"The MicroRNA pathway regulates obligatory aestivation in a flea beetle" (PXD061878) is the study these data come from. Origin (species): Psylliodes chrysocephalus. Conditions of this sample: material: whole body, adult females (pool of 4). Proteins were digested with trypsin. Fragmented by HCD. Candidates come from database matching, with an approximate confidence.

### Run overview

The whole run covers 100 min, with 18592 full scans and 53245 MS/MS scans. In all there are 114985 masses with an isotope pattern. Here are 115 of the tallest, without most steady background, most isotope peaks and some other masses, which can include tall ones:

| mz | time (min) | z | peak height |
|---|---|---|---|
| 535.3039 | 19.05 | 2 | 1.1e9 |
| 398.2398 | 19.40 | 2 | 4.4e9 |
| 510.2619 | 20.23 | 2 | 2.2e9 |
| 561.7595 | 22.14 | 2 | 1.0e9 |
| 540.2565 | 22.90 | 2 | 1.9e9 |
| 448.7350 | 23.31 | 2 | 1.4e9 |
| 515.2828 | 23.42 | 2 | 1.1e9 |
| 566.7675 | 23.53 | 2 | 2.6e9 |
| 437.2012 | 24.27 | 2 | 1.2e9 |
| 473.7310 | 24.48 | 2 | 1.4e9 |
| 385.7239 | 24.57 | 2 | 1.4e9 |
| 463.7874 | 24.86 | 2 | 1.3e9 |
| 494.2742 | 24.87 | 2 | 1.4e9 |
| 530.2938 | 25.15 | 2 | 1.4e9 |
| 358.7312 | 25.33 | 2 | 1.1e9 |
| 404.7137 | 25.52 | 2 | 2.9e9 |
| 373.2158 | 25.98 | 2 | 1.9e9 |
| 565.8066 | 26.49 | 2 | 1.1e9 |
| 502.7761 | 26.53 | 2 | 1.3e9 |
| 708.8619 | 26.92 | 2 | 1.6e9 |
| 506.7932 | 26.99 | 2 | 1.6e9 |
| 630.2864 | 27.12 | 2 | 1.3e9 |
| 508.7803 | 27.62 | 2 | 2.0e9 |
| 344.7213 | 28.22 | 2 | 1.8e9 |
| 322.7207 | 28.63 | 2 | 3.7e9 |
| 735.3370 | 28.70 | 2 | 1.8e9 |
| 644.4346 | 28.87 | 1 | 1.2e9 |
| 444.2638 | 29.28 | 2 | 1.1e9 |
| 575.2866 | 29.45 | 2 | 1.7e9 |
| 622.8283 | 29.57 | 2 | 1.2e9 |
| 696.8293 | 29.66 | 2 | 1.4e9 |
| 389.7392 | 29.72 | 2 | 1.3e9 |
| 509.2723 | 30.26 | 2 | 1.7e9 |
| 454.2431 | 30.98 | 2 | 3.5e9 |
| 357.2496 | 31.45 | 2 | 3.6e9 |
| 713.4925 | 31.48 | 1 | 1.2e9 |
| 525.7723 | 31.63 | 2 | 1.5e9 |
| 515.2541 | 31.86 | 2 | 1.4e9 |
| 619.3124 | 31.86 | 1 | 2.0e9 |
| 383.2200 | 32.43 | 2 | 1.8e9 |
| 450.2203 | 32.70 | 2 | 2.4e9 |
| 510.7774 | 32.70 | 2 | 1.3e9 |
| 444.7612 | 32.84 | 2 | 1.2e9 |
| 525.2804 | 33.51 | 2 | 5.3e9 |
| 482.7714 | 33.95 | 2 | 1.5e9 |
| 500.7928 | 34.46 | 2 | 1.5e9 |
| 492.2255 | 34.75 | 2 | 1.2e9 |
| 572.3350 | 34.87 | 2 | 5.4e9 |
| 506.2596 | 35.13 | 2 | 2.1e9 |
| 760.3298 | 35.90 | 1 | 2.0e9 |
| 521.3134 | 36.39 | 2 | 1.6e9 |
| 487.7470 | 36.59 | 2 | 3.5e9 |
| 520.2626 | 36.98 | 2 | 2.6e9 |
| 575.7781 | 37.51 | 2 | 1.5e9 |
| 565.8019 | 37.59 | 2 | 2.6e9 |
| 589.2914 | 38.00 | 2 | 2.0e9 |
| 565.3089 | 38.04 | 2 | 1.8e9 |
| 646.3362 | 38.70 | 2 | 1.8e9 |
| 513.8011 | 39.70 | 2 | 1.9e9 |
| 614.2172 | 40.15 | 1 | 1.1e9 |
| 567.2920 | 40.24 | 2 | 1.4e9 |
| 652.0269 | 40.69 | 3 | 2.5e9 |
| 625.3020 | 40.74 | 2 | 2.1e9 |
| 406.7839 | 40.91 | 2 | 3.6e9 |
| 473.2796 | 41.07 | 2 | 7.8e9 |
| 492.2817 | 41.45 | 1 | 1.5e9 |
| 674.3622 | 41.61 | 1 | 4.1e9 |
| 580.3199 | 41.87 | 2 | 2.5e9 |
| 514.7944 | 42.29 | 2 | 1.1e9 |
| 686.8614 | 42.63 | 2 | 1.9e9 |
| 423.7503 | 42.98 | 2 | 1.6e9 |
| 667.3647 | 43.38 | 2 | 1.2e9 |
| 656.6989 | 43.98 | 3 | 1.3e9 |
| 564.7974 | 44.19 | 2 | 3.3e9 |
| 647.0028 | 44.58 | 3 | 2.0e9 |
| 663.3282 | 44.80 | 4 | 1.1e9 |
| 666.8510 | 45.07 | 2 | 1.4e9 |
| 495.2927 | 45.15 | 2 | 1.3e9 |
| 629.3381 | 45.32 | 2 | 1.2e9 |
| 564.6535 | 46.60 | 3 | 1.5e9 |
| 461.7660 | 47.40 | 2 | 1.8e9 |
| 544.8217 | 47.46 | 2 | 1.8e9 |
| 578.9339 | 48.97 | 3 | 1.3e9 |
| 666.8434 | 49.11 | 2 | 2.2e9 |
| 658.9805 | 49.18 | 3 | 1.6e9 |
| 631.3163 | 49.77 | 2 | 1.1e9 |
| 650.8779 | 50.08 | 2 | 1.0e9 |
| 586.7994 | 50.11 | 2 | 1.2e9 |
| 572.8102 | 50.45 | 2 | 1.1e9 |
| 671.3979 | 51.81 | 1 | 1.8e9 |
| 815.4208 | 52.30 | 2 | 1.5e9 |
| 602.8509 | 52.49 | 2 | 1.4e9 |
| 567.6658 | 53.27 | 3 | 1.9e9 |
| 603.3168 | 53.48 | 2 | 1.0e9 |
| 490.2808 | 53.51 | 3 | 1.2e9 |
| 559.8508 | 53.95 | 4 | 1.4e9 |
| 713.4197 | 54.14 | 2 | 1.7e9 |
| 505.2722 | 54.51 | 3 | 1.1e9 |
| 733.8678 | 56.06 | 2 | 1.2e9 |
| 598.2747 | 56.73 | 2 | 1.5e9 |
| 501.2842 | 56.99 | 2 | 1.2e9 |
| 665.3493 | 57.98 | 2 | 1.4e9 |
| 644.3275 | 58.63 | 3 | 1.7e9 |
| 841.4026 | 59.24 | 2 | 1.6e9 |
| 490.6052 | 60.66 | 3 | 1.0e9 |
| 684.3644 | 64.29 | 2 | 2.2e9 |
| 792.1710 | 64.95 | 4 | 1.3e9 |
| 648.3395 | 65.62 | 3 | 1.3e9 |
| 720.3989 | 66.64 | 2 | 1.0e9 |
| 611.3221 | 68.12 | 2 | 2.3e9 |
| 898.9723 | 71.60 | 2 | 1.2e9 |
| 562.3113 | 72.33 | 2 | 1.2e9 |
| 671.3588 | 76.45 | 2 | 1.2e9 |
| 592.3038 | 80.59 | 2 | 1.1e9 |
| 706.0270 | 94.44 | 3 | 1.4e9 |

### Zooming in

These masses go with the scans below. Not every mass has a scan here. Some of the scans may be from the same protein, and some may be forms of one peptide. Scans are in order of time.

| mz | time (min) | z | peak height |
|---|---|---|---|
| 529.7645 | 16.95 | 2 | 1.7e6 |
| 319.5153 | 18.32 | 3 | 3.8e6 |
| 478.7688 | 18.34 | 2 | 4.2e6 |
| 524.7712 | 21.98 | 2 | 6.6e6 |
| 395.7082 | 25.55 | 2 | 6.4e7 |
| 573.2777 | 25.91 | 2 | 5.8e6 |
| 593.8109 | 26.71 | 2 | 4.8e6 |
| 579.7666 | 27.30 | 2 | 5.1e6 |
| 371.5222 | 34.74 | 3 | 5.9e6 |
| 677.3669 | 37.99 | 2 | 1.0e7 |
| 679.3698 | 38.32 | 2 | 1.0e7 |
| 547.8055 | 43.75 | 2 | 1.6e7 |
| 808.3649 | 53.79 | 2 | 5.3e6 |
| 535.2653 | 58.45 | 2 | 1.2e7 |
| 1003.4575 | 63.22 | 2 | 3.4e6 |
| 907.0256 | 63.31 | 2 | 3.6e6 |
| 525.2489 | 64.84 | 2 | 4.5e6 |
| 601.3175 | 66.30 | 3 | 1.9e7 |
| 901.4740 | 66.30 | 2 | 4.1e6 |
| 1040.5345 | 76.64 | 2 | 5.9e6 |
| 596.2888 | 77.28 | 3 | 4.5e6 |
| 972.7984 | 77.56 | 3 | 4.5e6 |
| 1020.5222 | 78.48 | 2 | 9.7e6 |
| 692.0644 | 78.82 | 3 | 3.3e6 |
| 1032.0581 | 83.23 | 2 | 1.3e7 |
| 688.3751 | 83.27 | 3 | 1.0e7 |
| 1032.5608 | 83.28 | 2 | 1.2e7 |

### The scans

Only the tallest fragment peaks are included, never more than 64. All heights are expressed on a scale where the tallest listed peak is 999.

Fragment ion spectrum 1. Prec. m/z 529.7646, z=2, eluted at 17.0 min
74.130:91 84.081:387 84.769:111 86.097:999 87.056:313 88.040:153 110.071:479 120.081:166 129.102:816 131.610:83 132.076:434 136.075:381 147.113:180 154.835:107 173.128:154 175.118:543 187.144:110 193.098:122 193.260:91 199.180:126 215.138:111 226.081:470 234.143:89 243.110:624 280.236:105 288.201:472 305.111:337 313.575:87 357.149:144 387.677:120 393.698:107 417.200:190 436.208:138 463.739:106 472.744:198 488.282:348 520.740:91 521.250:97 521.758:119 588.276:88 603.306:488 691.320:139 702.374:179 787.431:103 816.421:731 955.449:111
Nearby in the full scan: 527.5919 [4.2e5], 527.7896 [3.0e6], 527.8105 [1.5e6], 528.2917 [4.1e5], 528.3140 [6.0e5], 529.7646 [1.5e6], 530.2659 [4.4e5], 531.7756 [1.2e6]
Candidate sequences:
* NQNVDAEIR (almost certain)
Protein: Vitellogenin domain-containing protein (PSYICH_LOCUS4632, A0A9P0G871)
Peak annotations: imm L/I at 86.097; y7 at 816.421; b2 at 243.110; y1 at 175.118; y5 at 603.306; y2 at 288.201; b2-17 at 226.081; y4 at 488.282; a1 at 87.056; y8^2+ at 472.744; y6 at 702.374; imm D at 88.040; b3 at 357.149; y8-18^2+ at 463.739; prec-17^2+ at 521.250

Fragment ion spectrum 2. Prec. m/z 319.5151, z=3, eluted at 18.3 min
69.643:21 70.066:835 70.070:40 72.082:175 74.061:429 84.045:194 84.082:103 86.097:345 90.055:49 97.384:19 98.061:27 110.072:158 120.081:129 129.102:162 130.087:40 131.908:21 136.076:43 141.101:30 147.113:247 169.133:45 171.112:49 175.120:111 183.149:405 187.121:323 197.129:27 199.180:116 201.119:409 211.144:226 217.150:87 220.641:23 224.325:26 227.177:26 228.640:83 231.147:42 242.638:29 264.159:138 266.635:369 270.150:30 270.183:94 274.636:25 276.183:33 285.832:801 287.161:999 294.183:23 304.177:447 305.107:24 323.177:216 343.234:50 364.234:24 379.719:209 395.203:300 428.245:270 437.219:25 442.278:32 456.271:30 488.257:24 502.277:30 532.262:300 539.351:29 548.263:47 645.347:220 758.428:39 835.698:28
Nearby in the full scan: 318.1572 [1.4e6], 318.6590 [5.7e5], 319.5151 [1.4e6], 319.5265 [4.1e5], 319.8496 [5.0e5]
Candidate sequences:
* TPIIHGYR (almost certain)
Protein: Vitellogenin domain-containing protein (PSYICH_LOCUS4632, A0A9P0G871)
Peak annotations: imm P at 70.066; y7^3+ at 285.832; a1 at 74.061; y4^2+ at 266.635; imm L/I at 86.097; y3 at 395.203; y4 at 532.262; y7^2+ at 428.245; y5 at 645.347; y5^2+ at 323.177; y6^2+ at 379.719; imm H at 110.072; y1 at 175.120; a2 at 171.112; imm Y at 136.076; y6 at 758.428; int IIH at 364.234; b3-18 at 294.183

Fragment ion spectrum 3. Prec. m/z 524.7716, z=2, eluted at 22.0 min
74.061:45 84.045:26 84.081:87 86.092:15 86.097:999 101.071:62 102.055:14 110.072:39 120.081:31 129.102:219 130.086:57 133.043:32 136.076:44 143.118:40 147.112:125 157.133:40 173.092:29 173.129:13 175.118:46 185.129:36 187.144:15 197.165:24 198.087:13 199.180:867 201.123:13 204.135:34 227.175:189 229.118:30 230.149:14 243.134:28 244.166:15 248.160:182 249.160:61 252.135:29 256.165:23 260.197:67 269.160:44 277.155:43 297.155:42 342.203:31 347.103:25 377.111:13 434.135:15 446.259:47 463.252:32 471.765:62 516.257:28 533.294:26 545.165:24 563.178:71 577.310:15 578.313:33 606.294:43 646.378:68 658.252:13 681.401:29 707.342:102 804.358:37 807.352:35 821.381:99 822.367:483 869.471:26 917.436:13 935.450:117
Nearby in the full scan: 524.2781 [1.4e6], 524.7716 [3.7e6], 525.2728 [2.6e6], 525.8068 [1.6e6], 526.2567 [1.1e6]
Candidate sequences: unidentified

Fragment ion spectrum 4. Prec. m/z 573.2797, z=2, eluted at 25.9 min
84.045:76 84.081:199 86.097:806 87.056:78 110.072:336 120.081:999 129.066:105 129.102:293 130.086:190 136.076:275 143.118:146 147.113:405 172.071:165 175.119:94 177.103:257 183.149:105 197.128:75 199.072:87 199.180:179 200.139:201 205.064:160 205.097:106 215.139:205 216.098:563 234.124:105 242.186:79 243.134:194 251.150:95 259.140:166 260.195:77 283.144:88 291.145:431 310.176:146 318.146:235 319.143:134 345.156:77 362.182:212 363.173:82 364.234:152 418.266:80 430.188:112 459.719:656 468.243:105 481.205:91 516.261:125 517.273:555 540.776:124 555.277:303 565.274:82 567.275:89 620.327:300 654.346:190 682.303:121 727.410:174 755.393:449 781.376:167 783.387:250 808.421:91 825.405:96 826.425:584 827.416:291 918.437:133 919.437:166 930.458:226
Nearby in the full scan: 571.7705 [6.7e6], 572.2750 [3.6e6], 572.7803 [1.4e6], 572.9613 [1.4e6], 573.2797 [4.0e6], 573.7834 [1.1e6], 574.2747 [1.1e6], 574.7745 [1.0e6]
Candidate sequences:
* TNFYSDSAIK (almost certain)
Protein: Vitellogenin domain-containing protein (PSYICH_LOCUS4632, A0A9P0G871)
Peak annotations: imm F at 120.081; imm L/I at 86.097; b2 at 216.098; y1 at 147.113; y6 at 620.327; y1-18 at 129.102; imm Y at 136.076; y7 at 783.387; y8 at 930.458; imm K-17 at 84.081; y1-17 at 130.086; y5-17 at 516.261; b2-17 at 199.072; y4 at 418.266; y2-18 at 242.186; imm N at 87.056; y2 at 260.195; b3-18 at 345.156

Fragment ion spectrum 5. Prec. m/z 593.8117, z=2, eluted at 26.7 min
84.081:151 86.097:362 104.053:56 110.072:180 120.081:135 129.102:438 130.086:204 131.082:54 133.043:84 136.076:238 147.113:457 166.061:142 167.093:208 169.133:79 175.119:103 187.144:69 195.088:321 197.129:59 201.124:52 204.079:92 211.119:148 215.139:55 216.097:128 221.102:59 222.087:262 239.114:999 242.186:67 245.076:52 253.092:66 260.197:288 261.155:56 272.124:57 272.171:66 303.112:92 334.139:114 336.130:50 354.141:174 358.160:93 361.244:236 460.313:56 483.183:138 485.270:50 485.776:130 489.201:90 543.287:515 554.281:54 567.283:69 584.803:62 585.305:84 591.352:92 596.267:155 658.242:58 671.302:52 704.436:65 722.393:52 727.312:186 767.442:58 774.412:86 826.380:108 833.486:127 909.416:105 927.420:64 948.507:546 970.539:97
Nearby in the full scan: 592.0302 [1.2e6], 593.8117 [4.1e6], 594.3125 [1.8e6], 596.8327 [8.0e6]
Candidate sequences:
* THDEIMVTLK (almost certain)
Protein: Vitellogenin domain-containing protein (PSYICH_LOCUS4632, A0A9P0G871)
Peak annotations: b2 at 239.114; y8 at 948.507; y9^2+ at 543.287; y1 at 147.113; y1-18 at 129.102; imm L/I at 86.097; y2 at 260.197; y3 at 361.244; y1-17 at 130.086; b6 at 727.312; imm H at 110.072; b3 at 354.141; b5 at 596.267; imm K-17 at 84.081; a2 at 211.119; b4 at 483.183; y7 at 833.486; b7 at 826.380; b8-18 at 909.416; int DEI at 358.160; y5 at 591.352; int DEIM at 489.201; prec-18^2+ isotope at 585.305; int TL-28 at 187.144; y2-18 at 242.186; int HD at 253.092; y6 at 704.436; b8 at 927.420; prec-18^2+ at 584.803; b2-18 at 221.102; int TL-18 at 197.129; imm M at 104.053; y4 at 460.313; int TL at 215.139; int VT at 201.124; int DE at 245.076; b3-18 at 336.130

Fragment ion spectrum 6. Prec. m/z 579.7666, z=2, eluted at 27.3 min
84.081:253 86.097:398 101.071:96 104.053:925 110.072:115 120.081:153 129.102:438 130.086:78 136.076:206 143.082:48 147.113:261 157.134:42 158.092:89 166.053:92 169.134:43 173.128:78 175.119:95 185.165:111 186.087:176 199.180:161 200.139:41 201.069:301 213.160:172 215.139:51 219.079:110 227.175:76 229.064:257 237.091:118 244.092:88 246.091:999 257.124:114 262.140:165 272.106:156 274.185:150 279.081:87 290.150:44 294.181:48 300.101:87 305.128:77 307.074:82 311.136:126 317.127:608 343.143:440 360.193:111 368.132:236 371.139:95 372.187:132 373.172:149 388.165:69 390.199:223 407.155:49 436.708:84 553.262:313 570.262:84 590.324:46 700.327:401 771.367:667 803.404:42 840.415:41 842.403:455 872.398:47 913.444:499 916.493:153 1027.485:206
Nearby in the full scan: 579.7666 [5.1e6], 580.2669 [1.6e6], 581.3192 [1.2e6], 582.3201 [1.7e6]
Candidate sequences:
* MNAAAFYQDK (almost certain)
Protein: Vitellogenin domain-containing protein (PSYICH_LOCUS4632, A0A9P0G871)
Peak annotations: b2 at 246.091; imm M at 104.053; y6 at 771.367; b3 at 317.127; y8 at 913.444; y7 at 842.403; y1-18 at 129.102; y5 at 700.327; y4 at 553.262; y1 at 147.113; b2-17 at 229.064; imm K-17 at 84.081; y3 at 390.199; imm Y at 136.076; y9 at 1027.485; int NA at 186.087; y2 at 262.140; imm F at 120.081; y3-17 at 373.172; y3-18 at 372.187; int NAA at 257.124; imm Q at 101.071; b4-17 at 371.139; int NA-28 at 158.092; int QD at 244.092; b3-17 at 300.101; y1-17 at 130.086; b4 at 388.165; int YQD at 407.155; int AA at 143.082; int AAF at 290.150

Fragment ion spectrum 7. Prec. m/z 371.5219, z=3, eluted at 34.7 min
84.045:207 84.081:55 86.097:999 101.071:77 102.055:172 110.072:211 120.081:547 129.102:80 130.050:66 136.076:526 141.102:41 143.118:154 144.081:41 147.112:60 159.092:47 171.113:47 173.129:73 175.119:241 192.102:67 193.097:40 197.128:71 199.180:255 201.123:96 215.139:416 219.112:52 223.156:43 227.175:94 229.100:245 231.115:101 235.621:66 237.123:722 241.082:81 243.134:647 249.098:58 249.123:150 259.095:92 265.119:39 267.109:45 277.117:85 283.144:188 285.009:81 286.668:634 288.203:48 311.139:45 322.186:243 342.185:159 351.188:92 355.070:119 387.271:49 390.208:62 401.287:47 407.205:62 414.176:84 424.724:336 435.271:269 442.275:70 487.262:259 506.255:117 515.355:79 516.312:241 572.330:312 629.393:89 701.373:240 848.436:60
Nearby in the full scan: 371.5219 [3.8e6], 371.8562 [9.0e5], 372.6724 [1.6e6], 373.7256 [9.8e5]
Candidate sequences:
* TYFEHIFR (almost certain)
Protein: Vitellogenin domain-containing protein (PSYICH_LOCUS4632, A0A9P0G871)
Peak annotations: imm L/I at 86.097; a2 at 237.123; y4^2+ at 286.668; imm F at 120.081; imm Y at 136.076; y6^2+ at 424.724; y4 at 572.330; y3 at 435.271; y2 at 322.186; y1 at 175.119; y5 at 701.373; imm H at 110.072; imm E-18 at 84.045; int YF-28 at 283.144; imm E at 102.055; y5-18^2+ at 342.185; int FE-28 at 249.123; y7^2+ at 506.255; y5^2+ at 351.188; int FE at 277.117; int FEH at 414.176; y6 at 848.436; int EH-18 at 249.098; int YF at 311.139; int EH at 267.109; b2 at 265.119

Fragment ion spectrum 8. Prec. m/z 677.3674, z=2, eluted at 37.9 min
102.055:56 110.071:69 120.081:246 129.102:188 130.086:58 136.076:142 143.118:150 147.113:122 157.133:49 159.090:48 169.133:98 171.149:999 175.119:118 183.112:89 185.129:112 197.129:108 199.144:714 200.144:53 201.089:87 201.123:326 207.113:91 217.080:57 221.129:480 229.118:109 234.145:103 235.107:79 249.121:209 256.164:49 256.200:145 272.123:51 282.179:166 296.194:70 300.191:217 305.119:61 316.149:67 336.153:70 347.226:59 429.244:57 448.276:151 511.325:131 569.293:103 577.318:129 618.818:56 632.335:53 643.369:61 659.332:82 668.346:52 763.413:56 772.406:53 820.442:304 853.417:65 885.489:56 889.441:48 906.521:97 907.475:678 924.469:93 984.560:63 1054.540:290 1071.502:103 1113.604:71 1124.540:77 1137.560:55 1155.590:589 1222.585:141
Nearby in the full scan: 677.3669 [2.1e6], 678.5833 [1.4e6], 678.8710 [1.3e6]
Candidate sequences:
* VVTFSGSVETLSK (almost certain)
Protein: Vitellogenin domain-containing protein (PSYICH_LOCUS4632, A0A9P0G871)
Peak annotations: a2 at 171.149; b2 at 199.144; y9 at 907.475; y11 at 1155.590; int TF-28 at 221.129; int VT at 201.123; y8 at 820.442; y10 at 1054.540; imm F at 120.081; b3 at 300.191; int TF at 249.121; y1-18 at 129.102; b3-18 at 282.179; y4 at 448.276; y5 at 577.318; y1 at 147.113; int VE at 229.118; y2 at 234.145; y11-18^2+ at 569.293; int FS-28 at 207.113; int VT-18 at 183.112; int FS at 235.107; int TFS at 336.153; int SVE at 316.149; y3 at 347.226; y1-17 at 130.086; y7 at 763.413; imm E at 102.055

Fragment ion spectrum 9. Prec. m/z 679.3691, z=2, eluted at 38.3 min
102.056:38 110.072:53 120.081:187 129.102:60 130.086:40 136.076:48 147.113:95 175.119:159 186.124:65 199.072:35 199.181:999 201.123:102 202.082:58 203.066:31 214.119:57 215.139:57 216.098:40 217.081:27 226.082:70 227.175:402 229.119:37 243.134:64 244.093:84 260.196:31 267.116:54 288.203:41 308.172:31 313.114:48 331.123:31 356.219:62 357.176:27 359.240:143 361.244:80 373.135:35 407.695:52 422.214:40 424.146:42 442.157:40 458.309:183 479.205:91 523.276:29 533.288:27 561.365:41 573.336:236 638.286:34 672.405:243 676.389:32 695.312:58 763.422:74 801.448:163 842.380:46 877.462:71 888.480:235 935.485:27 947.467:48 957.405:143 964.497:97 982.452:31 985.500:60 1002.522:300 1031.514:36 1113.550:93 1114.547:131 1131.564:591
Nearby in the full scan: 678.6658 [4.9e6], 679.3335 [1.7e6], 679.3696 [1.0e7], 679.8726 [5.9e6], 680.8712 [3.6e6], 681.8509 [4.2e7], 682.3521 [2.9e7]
Candidate sequences:
* LIENSEVDVAIR (almost certain)
Protein: Vitellogenin domain-containing protein (PSYICH_LOCUS4632, A0A9P0G871)
Peak annotations: a2 at 199.181; y10 at 1131.564; b2 at 227.175; y9 at 1002.522; y6 at 672.405; y5 at 573.336; y8 at 888.480; y4 at 458.309; y7 at 801.448; y1 at 175.119; y3 at 359.240; y10-17 at 1114.547; int EV-28 at 201.123; y10-18 at 1113.550; int EN at 244.093; int EN-18 at 226.082; int IE at 243.134; b3 at 356.219; y9-17 at 985.500; int NS at 202.082; int IE-28 at 215.139; int ENS-18 at 313.114; y2 at 288.203; int EN-28 at 216.098; imm E at 102.056; int EV at 229.119; int SE-18 at 199.072; int ENS at 331.123; int IEN at 357.176; int SE at 217.081
Probably mixed in: LGHNTDGFDLSNSDTVTIK/3 at m/z 678.66, with y1 at 147.113; y2 at 260.196; b3 at 308.172; y3 at 361.244; b4 at 422.214; y5 at 561.365; b6 at 638.286; y6 at 676.389; b7 at 695.312; y7 at 763.422; b8 at 842.380; y8 at 877.462; b9 at 957.405; y9 at 964.497

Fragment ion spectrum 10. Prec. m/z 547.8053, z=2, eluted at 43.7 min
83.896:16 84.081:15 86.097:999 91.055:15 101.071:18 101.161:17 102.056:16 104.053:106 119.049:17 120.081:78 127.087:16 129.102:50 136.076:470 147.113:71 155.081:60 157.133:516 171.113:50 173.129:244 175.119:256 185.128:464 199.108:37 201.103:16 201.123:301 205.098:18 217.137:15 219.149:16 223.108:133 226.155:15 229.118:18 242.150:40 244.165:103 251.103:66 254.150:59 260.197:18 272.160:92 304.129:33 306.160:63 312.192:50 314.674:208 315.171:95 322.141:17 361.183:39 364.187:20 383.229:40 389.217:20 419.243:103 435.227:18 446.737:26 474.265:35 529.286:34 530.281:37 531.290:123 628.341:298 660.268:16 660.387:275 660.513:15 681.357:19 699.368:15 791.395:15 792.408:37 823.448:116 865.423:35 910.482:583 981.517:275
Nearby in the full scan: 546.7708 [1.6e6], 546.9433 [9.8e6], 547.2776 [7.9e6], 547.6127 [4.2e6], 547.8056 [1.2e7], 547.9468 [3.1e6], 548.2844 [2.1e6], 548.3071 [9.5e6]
Candidate sequences:
* IASYLQIMR (almost certain)
Protein: Vitellogenin domain-containing protein (PSYICH_LOCUS4632, A0A9P0G871)
Peak annotations: imm L/I at 86.097; y7 at 910.482; a2 at 157.133; imm Y at 136.076; b2 at 185.128; y8 at 981.517; y5 at 660.387; y1 at 175.119; int SY-28 at 223.108; y6 at 823.448; imm M at 104.053; a3 at 244.165; y3 at 419.243; b3 at 272.160; int SY at 251.103; y2 at 306.160; b3-18 at 254.150; int LQ at 242.150; int ASY-18 at 304.129; y7-18^2+ at 446.737; int SYL at 364.187; imm Q at 101.071; b4 at 435.227; int ASY at 322.141

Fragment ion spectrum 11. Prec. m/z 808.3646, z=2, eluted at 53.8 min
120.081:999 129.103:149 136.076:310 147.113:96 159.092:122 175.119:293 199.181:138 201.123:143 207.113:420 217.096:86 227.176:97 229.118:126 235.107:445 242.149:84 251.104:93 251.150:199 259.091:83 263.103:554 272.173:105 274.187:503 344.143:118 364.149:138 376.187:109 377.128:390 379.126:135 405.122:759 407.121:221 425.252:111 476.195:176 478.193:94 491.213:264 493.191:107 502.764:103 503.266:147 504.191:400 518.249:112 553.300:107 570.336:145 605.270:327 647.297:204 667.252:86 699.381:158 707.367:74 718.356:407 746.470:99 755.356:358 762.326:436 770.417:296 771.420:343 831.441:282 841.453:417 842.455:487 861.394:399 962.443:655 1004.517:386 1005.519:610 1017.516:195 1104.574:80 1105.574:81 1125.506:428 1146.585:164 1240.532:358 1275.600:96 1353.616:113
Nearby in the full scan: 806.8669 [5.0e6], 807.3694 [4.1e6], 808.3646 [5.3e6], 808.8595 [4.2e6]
Candidate sequences:
* FDLDYTVDEEDVR (highly likely)
Protein: Vitellogenin domain-containing protein (PSYICH_LOCUS4632, A0A9P0G871)
Peak annotations: imm F at 120.081; y8 at 962.443; b2 at 263.103; y2 at 274.187; a2 at 235.107; y6 at 762.326; y9 at 1125.506; y7 at 861.394; y10 at 1240.532; imm Y at 136.076; y1 at 175.119; b4 at 491.213; y5 at 647.297; int DLD at 344.143; y11 at 1353.616; b3 at 376.187

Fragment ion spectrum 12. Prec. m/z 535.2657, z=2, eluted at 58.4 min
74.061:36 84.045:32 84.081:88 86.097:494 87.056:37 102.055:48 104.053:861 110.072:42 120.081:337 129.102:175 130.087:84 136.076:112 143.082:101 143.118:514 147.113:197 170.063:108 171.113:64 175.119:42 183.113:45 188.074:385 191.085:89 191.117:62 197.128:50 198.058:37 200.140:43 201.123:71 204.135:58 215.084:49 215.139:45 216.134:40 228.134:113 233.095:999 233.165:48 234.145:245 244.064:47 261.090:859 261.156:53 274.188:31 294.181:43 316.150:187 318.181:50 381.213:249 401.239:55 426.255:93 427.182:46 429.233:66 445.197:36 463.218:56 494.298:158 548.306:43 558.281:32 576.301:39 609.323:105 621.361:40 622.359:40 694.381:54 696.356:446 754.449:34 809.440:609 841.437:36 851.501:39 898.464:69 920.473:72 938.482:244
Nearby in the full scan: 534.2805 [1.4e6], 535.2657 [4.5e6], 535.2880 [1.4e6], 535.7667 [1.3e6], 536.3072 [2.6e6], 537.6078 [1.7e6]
Candidate sequences:
* MELSDLFSK (almost certain)
Protein: Vitellogenin domain-containing protein (PSYICH_LOCUS4632, A0A9P0G871)
Peak annotations: a2 at 233.095; imm M at 104.053; b2 at 261.090; y7 at 809.440; imm L/I at 86.097; y6 at 696.356; imm F at 120.081; y3 at 381.213; y2 at 234.145; y8 at 938.482; y1 at 147.113; int LSD at 316.150; y1-18 at 129.102; y4 at 494.298; y5 at 609.323; imm K-17 at 84.081; y1-17 at 130.087; y8-18 at 920.473; int LS at 201.123; int LSDL at 429.233; int SDLF at 463.218; imm E at 102.055; int LS-18 at 183.113; y2-18 at 216.134; imm E-18 at 84.045

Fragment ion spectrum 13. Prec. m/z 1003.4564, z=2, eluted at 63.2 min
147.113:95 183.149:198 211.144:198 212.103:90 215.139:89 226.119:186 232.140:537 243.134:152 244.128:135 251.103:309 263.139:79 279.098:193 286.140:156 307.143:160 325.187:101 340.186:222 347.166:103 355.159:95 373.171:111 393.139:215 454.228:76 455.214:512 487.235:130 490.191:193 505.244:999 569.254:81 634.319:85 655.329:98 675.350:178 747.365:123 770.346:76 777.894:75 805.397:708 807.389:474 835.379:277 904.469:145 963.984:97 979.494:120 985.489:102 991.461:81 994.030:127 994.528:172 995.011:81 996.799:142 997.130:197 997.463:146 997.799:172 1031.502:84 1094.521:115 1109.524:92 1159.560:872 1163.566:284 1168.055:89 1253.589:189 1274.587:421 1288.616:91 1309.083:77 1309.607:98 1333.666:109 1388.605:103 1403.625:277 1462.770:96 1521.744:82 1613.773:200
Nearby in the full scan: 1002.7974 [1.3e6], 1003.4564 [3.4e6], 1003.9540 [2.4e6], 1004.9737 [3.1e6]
Candidate sequences:
* DYNPLEDPNIC[+57.0215]GLPTC[+57.0215]K (almost certain)
Protein: Vitellogenin domain-containing protein (PSYICH_LOCUS4632, A0A9P0G871)
Peak annotations: y4 at 505.244; y10 at 1159.560; int PLED at 455.214; y14^2+ at 807.389; y11 at 1274.587; a2 at 251.103; y12 at 1403.625; y7 at 835.379; int PLE at 340.186; b3 at 393.139; y14 at 1613.773; int PL at 211.144; int PL-28 at 183.149; b2 at 279.098; b4 at 490.191; y6 at 675.350; y2 at 307.143; int LE at 243.134; y4-18 at 487.235; int NPL at 325.187; y1 at 147.113; int NP at 212.103; int LE-28 at 215.139; int NPLE at 454.228

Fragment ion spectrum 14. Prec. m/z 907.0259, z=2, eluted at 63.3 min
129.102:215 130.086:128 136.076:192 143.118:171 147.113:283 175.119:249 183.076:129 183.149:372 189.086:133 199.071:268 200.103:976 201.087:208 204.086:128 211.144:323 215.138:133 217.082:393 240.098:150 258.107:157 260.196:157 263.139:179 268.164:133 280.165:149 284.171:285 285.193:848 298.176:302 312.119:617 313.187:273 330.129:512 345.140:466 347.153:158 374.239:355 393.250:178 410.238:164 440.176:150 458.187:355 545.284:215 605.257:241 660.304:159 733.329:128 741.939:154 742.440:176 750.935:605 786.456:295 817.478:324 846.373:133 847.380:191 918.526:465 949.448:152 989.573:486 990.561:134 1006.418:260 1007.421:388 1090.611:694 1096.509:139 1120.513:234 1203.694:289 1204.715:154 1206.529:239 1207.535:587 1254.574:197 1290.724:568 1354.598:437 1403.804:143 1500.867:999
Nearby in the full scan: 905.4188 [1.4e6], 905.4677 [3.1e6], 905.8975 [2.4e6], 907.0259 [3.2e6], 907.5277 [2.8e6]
Candidate sequences:
* AAGLPLSLTATGTTAINIK (almost certain)
Protein: Vitellogenin domain-containing protein (PSYICH_LOCUS4632, A0A9P0G871)
Peak annotations: y15 at 1500.867; b3 at 200.103; a4 at 285.193; y11 at 1090.611; y15^2+ at 750.935; y13 at 1290.724; y9 at 918.526; y3 at 374.239; y8 at 817.478; int PLS at 298.176; y12 at 1203.694; y1 at 147.113; b4 at 313.187; y1-18 at 129.102; y7-18 at 742.440; b5 at 410.238; y2 at 260.196; int PLS-18 at 280.165; y14 at 1403.804; int GLP at 268.164; y1-17 at 130.086

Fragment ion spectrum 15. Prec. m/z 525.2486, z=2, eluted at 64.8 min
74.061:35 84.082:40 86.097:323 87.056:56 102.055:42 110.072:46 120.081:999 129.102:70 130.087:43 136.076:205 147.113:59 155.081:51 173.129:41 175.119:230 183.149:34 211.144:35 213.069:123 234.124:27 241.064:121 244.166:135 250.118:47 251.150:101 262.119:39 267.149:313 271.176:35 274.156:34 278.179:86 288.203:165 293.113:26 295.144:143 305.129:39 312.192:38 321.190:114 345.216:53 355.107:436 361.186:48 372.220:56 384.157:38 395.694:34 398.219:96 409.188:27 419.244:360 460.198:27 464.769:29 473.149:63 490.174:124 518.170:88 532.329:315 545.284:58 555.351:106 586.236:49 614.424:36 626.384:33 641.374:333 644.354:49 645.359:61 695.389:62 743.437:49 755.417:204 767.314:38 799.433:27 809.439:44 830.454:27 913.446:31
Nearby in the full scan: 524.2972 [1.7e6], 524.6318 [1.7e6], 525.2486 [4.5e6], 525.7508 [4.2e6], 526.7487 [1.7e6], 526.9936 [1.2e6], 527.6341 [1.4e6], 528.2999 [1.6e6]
Candidate sequences:
* C[+39.9949]PNYLMIR (more likely than not)
Protein: Vitellogenin domain-containing protein (PSYICH_LOCUS4632, A0A9P0G871), if the peptide is right
Peak annotations: b3 at 355.107; y3 at 419.244; imm L/I at 86.097; y4 at 532.329; y1 at 175.119; imm Y at 136.076; y2 at 288.203; a4 at 490.174; a2 at 213.069; b2 at 241.064; b4 at 518.170; y5 at 695.389; imm N at 87.056; y6 at 809.439; y2-17 at 271.176

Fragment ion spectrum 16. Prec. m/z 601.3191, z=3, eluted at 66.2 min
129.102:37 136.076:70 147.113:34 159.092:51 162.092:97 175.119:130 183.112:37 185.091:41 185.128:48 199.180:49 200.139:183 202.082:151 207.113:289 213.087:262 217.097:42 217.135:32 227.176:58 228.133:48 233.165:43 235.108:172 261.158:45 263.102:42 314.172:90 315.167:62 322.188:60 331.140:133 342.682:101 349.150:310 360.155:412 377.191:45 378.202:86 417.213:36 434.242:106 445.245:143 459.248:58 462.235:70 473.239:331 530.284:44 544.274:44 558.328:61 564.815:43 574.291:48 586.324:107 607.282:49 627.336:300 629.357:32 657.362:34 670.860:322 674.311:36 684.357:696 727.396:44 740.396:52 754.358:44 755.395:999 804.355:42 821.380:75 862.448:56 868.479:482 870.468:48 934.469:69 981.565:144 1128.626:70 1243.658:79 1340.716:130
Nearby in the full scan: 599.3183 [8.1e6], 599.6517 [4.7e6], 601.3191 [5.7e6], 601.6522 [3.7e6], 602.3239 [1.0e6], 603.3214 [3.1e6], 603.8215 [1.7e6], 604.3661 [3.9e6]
Candidate sequences:
* FSNLPDFLIAGPAHFR (almost certain)
Protein: Vitellogenin domain-containing protein (PSYICH_LOCUS4632, A0A9P0G871)
Peak annotations: y7 at 755.395; y6 at 684.357; y8 at 868.479; int PDF at 360.155; int LPDF at 473.239; y12^2+ at 670.860; b3 at 349.150; y5 at 627.336; a2 at 207.113; int PD at 213.087; int NL-28 at 200.139; b2 at 235.108; int SN at 202.082; y9 at 981.565; b3-18 at 331.140; y1 at 175.119; y12 at 1340.716; int PDFLI at 586.324; a4 at 434.242; y6^2+ at 342.682; y5^2+ at 314.172; y7^2+ at 378.202; y11 at 1243.658; b7 at 821.380; y10 at 1128.626; b4 at 462.235; b8 at 934.469; int SNL at 315.167; y2 at 322.188; int LI at 227.176; y3 at 459.248; int LI-28 at 199.180; int IA at 185.128; int NL at 228.133; int FL at 261.158; y13^2+ at 727.396; y4 at 530.284; y10^2+ at 564.815; int FL-28 at 233.165; int DF at 263.102; b2-18 at 217.097; b7-17 at 804.355; int PD-28 at 185.091; b6 at 674.311; int PDFLIA at 657.362

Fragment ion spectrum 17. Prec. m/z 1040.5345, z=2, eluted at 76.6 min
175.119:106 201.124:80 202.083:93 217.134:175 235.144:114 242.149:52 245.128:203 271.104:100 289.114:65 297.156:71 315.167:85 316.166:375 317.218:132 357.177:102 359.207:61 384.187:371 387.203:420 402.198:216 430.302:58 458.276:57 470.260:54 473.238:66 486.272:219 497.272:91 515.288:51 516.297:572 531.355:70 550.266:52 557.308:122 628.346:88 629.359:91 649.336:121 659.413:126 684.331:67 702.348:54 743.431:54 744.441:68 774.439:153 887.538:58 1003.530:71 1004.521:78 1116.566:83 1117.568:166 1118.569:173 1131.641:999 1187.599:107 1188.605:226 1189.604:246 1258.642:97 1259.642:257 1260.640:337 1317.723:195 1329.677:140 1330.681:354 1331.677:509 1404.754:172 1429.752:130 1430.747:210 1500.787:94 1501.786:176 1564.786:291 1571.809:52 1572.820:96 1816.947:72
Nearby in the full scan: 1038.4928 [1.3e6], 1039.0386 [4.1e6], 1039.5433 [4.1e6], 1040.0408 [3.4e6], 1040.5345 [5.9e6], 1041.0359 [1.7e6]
Candidate sequences:
* ISNSIC[+57.0215]SWPFIDQTIGLK at M+1 (almost certain)
Protein: Vitellogenin domain-containing protein (PSYICH_LOCUS4632, A0A9P0G871)
Peak annotations: y10 at 1131.641; b4-18 at 384.187; y13 at 1564.786; b4 at 402.198; y11 at 1317.723; y12 at 1404.754; y7 at 774.439; y3 at 317.218; y6 at 659.413; int IDQ at 357.177; int SNS-18 at 271.104; b5-18 at 497.272; b3 at 315.167; b2 at 201.124; b3-18 at 297.156; y5 at 531.355; int PFID at 473.238; int SNS at 289.114; y4 at 430.302; int PFIDQT at 702.348; b5 at 515.288

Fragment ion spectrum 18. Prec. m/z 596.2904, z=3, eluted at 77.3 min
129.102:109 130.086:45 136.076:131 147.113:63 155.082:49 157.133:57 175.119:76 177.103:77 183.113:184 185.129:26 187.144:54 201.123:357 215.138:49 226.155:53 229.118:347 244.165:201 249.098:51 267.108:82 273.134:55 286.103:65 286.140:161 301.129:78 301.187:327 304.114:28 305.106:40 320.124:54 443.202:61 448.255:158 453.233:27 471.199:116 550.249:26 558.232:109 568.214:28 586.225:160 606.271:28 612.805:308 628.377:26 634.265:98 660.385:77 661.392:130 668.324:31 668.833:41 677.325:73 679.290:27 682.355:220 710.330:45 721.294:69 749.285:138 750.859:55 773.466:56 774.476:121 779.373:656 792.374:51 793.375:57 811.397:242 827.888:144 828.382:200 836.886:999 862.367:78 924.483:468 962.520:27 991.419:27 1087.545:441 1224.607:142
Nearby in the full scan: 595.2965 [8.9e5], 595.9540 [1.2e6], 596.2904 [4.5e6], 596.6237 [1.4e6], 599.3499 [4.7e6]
Candidate sequences:
* IDGFEHYLESFFGPK at M+1 (almost certain)
Protein: Vitellogenin domain-containing protein (PSYICH_LOCUS4632, A0A9P0G871)
Peak annotations: y14^2+ at 836.886; y13^2+ at 779.373; y8 at 924.483; y9 at 1087.545; a2 at 201.123; b2 at 229.118; y3 at 301.187; y10^2+ at 612.805; y7 at 811.397; y6 at 682.355; y2 at 244.165; y14-18^2+ isotope at 828.382; b3 at 286.140; y4 at 448.255; y14-18^2+ at 827.888; y10 at 1224.607; imm Y at 136.076; int GFEH at 471.199; y1-18 at 129.102; int EH at 267.108; b7 at 862.367; int HY at 301.129; y11^2+ at 677.325; y1 at 147.113; int HY-28 at 273.134; y12^2+ at 750.859; int DGF at 320.124; y2-18 at 226.155; int EH-18 at 249.098; int GP at 155.082; y1-17 at 130.086; y11-18^2+ at 668.324

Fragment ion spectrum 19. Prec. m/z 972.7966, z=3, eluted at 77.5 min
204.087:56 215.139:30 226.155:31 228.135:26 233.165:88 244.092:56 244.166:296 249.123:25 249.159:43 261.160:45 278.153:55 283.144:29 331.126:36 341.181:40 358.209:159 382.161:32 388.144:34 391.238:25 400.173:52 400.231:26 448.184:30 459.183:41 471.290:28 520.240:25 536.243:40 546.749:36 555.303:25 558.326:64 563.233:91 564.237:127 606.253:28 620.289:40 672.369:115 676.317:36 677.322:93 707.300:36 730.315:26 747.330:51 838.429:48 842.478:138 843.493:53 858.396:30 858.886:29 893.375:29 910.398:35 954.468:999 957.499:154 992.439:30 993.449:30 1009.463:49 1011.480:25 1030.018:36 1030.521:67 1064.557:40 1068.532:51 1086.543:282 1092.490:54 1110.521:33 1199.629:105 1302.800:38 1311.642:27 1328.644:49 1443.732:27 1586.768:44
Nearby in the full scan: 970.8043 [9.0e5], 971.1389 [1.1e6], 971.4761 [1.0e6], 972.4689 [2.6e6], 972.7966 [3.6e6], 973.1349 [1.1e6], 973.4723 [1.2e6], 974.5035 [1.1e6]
Candidate sequences:
* IFGNEADYVTFAGSNEIEDGLNSLNPK at M+2 (almost certain)
Protein: Vitellogenin domain-containing protein (PSYICH_LOCUS4632, A0A9P0G871)
Peak annotations: y2 at 244.166; y10 at 1086.543; y3 at 358.209; y9 at 957.499; y8 at 842.478; y6 at 672.369; y11 at 1199.629; a2 at 233.165; y5 at 558.326; int NE at 244.092; b10-18 at 1092.490; b7 at 747.330; y10-18 at 1068.532; b9 at 1009.463; b2 at 261.160; y15 at 1586.768; y3-17 at 341.181; int SNE at 331.126; b8 at 910.398; int GSNE at 388.144; b10 at 1110.521; y2-18 at 226.155; int FGNE at 448.184; b9-17 isotope at 993.449; b9-17 at 992.439; b8-17 at 893.375; y4 at 471.290; y12-17 at 1311.642; int LN at 228.135; int TF at 249.123

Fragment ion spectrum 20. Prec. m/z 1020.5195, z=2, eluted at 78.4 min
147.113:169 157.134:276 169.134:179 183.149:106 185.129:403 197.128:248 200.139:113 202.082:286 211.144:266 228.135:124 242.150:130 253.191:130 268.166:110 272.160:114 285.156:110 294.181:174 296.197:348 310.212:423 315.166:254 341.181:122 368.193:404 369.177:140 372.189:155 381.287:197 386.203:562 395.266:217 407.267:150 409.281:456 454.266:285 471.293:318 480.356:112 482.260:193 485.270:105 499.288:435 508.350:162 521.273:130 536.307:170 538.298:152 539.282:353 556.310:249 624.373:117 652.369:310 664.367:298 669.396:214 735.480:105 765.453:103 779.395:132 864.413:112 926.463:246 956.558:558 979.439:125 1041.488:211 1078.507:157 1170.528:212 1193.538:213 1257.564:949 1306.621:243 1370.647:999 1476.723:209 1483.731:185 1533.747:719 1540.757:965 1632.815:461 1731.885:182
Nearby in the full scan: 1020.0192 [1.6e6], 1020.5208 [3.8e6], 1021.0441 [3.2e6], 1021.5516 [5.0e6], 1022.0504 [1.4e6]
Candidate sequences:
* ALSNIGIISEDFDQELFK at M+1 (almost certain)
Protein: Vitellogenin domain-containing protein (PSYICH_LOCUS4632, A0A9P0G871)
Peak annotations: y11 at 1370.647; y13 at 1540.757; y10 at 1257.564; b4 at 386.203; b5 at 499.288; b4-18 at 368.193; b2 at 185.129; b6-17 at 539.282; a5 at 471.293; b7-17 at 652.369; y5 at 664.367; int SN at 202.082; a2 at 157.134; int LSN at 315.166; b6 at 556.310; y7 at 926.463; b7 at 669.396; y9 at 1170.528; y8 at 1041.488; b5-17 at 482.260; y12 at 1483.731; y2 at 294.181; y4 at 536.307; y1 at 147.113; int SNIG at 372.189; b6-18 at 538.298; y3 at 407.267; b4-17 at 369.177; y6 at 779.395; int NI at 228.135; b3 at 272.160; int NI-28 at 200.139; int NIG at 285.156; b8-17 at 765.453

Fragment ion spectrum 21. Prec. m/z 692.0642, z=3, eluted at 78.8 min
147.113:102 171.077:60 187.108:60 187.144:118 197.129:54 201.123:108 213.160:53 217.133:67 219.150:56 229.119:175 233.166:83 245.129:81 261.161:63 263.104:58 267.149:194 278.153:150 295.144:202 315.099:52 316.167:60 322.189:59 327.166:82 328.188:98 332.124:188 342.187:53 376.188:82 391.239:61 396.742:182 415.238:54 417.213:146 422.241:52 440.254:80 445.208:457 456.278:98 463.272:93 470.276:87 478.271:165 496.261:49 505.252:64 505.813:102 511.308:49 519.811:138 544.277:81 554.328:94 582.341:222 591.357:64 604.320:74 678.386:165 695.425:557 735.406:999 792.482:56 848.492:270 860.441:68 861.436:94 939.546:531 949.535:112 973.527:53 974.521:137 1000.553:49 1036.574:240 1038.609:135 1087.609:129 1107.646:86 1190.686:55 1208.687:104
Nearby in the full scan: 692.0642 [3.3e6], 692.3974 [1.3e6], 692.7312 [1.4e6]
Candidate sequences:
* FLLHALPFVSTIGSISIMK (almost certain)
Protein: Vitellogenin domain-containing protein (PSYICH_LOCUS4632, A0A9P0G871)
Peak annotations: y7 at 735.406; b6 at 695.425; b8 at 939.546; y8 at 848.492; y10 at 1036.574; b5 at 582.341; b7^2+ at 396.742; y6 at 678.386; y4 at 478.271; y2 at 278.153; b9^2+ at 519.811; b9 at 1038.609; y9 at 949.535; int SI at 201.123; b11-18 at 1208.687; y1 at 147.113; b10-18^2+ at 554.328; b8^2+ at 470.276; b10-18 at 1107.646; a2 at 233.166; int PF at 245.129; int PF-28 at 217.133; y5 at 591.357; b2 at 261.161; y3 at 391.239; int VS at 187.108; int LHA at 322.189; b7 at 792.482; b4 at 511.308

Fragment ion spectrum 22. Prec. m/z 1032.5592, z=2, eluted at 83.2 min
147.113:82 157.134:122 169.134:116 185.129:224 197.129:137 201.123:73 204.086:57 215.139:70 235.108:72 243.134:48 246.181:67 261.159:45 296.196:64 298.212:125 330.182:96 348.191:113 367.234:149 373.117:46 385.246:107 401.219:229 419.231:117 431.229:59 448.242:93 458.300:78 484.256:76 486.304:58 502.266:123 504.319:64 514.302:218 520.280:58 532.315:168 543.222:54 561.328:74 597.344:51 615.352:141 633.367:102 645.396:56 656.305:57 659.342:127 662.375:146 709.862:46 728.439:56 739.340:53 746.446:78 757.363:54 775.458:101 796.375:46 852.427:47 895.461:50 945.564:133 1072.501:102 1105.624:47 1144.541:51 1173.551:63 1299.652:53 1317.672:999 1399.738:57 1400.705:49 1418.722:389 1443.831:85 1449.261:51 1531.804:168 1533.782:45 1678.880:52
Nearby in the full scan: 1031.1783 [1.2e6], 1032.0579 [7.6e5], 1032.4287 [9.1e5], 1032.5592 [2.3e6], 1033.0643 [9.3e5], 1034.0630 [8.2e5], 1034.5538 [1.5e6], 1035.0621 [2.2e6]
Candidate sequences:
* AILSFLTPC[+57.0215]DGILTLSDVK at M+1 (almost certain)
Protein: Vitellogenin domain-containing protein (PSYICH_LOCUS4632, A0A9P0G871)
Peak annotations: y12 at 1317.672; y13 at 1418.722; b2 at 185.129; b5-18 at 514.302; b5 at 532.315; y14 at 1531.804; b4-18 at 367.234; y6 at 662.375; int LT-18 at 197.129; y9 at 945.564; y12^2+ at 659.342; b3 at 298.212; a2 at 157.134; int LSF at 348.191; b4 at 385.246; y7 at 775.458; int LSF-18 at 330.182; y4 at 448.242; y1 at 147.113; b7 at 746.446; y5 at 561.328; int LS at 201.123; int SF at 235.108; int LT at 215.139; y2 at 246.181; a5 at 504.319; int PC[+57.0215]DGIL at 656.305; b7-18 at 728.439; b6 at 645.396; int PC[+57.0215]DGI at 543.222; y12-18 at 1299.652; y15 at 1678.880; y13-18 at 1400.705; y13^2+ at 709.862; int PC[+57.0215]D at 373.117; int FL at 261.159

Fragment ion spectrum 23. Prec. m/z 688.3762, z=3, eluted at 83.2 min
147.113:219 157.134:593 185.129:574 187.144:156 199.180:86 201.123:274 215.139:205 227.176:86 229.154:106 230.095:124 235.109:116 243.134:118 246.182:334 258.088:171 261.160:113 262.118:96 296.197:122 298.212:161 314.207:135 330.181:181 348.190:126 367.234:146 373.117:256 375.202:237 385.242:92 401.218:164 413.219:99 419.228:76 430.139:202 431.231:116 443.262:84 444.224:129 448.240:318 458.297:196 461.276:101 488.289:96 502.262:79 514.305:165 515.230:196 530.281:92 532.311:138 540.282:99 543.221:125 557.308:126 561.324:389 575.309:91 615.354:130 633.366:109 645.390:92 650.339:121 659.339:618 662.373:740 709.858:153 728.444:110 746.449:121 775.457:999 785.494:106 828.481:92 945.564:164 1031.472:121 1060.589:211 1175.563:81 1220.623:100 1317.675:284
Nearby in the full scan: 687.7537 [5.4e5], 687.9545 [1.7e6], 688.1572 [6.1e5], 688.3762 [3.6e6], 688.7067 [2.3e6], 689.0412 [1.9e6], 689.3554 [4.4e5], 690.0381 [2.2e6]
Candidate sequences:
* AILSFLTPC[+57.0215]DGILTLSDVK (almost certain)
Protein: Vitellogenin domain-containing protein (PSYICH_LOCUS4632, A0A9P0G871)
Peak annotations: y7 at 775.457; y6 at 662.373; y12^2+ at 659.339; a2 at 157.134; b2 at 185.129; y5 at 561.324; y2 at 246.182; y4 at 448.240; y12 at 1317.675; int LS at 201.123; int PC[+57.0215]D at 373.117; y1 at 147.113; y10 at 1060.589; int LT at 215.139; int PC[+57.0215]DG at 430.139; int LSF-18 at 330.181; int PC[+57.0215] at 258.088; b5-18 at 514.305; y9 at 945.564; b3 at 298.212; int LT-28 at 187.144; y13^2+ at 709.858; b4-18 at 367.234; b5 at 532.311; int ILS at 314.207; int LSF at 348.190; int PC[+57.0215]DGI at 543.221; int PC[+57.0215]-28 at 230.095; int ILS-18 at 296.197; y12-18^2+ at 650.339; b7 at 746.449; int SF at 235.109; int FL at 261.160; b7-18 at 728.444; y2-17 at 229.154; int ILSF at 461.276; y11 at 1220.623; b4 at 385.242; b6 at 645.390; int IL-28 at 199.180; int IL at 227.176; b11 at 1175.563

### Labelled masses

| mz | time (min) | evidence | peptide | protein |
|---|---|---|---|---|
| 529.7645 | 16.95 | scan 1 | NQNVDAEIR | Vitellogenin domain-containing protein (A0A9P0G871) |
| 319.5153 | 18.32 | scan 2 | TPIIHGYR | Vitellogenin domain-containing protein (A0A9P0G871) |
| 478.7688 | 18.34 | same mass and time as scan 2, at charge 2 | TPIIHGYR | Vitellogenin domain-containing protein (A0A9P0G871) |
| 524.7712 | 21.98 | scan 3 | unknown | - |
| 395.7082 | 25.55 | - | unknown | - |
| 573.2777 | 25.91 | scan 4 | TNFYSDSAIK | Vitellogenin domain-containing protein (A0A9P0G871) |
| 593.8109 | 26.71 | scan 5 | THDEIMVTLK | Vitellogenin domain-containing protein (A0A9P0G871) |
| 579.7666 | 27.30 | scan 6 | MNAAAFYQDK | Vitellogenin domain-containing protein (A0A9P0G871) |
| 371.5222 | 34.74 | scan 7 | TYFEHIFR | Vitellogenin domain-containing protein (A0A9P0G871) |
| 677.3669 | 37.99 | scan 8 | VVTFSGSVETLSK | Vitellogenin domain-containing protein (A0A9P0G871) |
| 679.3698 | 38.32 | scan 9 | LIENSEVDVAIR | Vitellogenin domain-containing protein (A0A9P0G871) |
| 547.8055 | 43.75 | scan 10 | IASYLQIMR | Vitellogenin domain-containing protein (A0A9P0G871) |
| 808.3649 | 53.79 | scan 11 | FDLDYTVDEEDVR | Vitellogenin domain-containing protein (A0A9P0G871) |
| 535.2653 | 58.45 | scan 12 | MELSDLFSK | Vitellogenin domain-containing protein (A0A9P0G871) |
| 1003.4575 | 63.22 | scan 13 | DYNPLEDPNIC[+57.0215]GLPTC[+57.0215]K | Vitellogenin domain-containing protein (A0A9P0G871) |
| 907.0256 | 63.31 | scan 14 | AAGLPLSLTATGTTAINIK | Vitellogenin domain-containing protein (A0A9P0G871) |
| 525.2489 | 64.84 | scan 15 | C[+39.9949]PNYLMIR (uncertain) | Vitellogenin domain-containing protein (A0A9P0G871), if the peptide is right |
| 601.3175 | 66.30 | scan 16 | FSNLPDFLIAGPAHFR | Vitellogenin domain-containing protein (A0A9P0G871) |
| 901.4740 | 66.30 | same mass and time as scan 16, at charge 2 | FSNLPDFLIAGPAHFR | Vitellogenin domain-containing protein (A0A9P0G871) |
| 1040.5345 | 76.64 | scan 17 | ISNSIC[+57.0215]SWPFIDQTIGLK at M+1 | Vitellogenin domain-containing protein (A0A9P0G871) |
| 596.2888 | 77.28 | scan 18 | IDGFEHYLESFFGPK at M+1 | Vitellogenin domain-containing protein (A0A9P0G871) |
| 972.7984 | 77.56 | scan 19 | IFGNEADYVTFAGSNEIEDGLNSLNPK at M+2 | Vitellogenin domain-containing protein (A0A9P0G871) |
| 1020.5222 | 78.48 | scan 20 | ALSNIGIISEDFDQELFK at M+1 | Vitellogenin domain-containing protein (A0A9P0G871) |
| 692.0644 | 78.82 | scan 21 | FLLHALPFVSTIGSISIMK | Vitellogenin domain-containing protein (A0A9P0G871) |
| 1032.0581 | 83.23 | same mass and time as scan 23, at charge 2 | AILSFLTPC[+57.0215]DGILTLSDVK | Vitellogenin domain-containing protein (A0A9P0G871) |
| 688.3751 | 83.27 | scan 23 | AILSFLTPC[+57.0215]DGILTLSDVK | Vitellogenin domain-containing protein (A0A9P0G871) |
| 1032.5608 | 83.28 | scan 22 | AILSFLTPC[+57.0215]DGILTLSDVK at M+1 | Vitellogenin domain-containing protein (A0A9P0G871) |

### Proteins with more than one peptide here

- Scans 1, 2, 4, 5, 6, 7, 8, 9, 10, 11, 12, 13, 14, 16, 17, 18, 19, 20, 21, 22 and 23: 20 peptides of Vitellogenin domain-containing protein (PSYICH_LOCUS4632, A0A9P0G871). These scans cover residues 20-36, 79-97, 167-179, 336-344, 374-392, 488-527, 544-569, 690-704, 756-782, 812-830, 882-891, 941-958, 971-986, 1089-1096, 1110-1122 and 1361-1370 of its 4177 residues. Scan 15 may belong here too.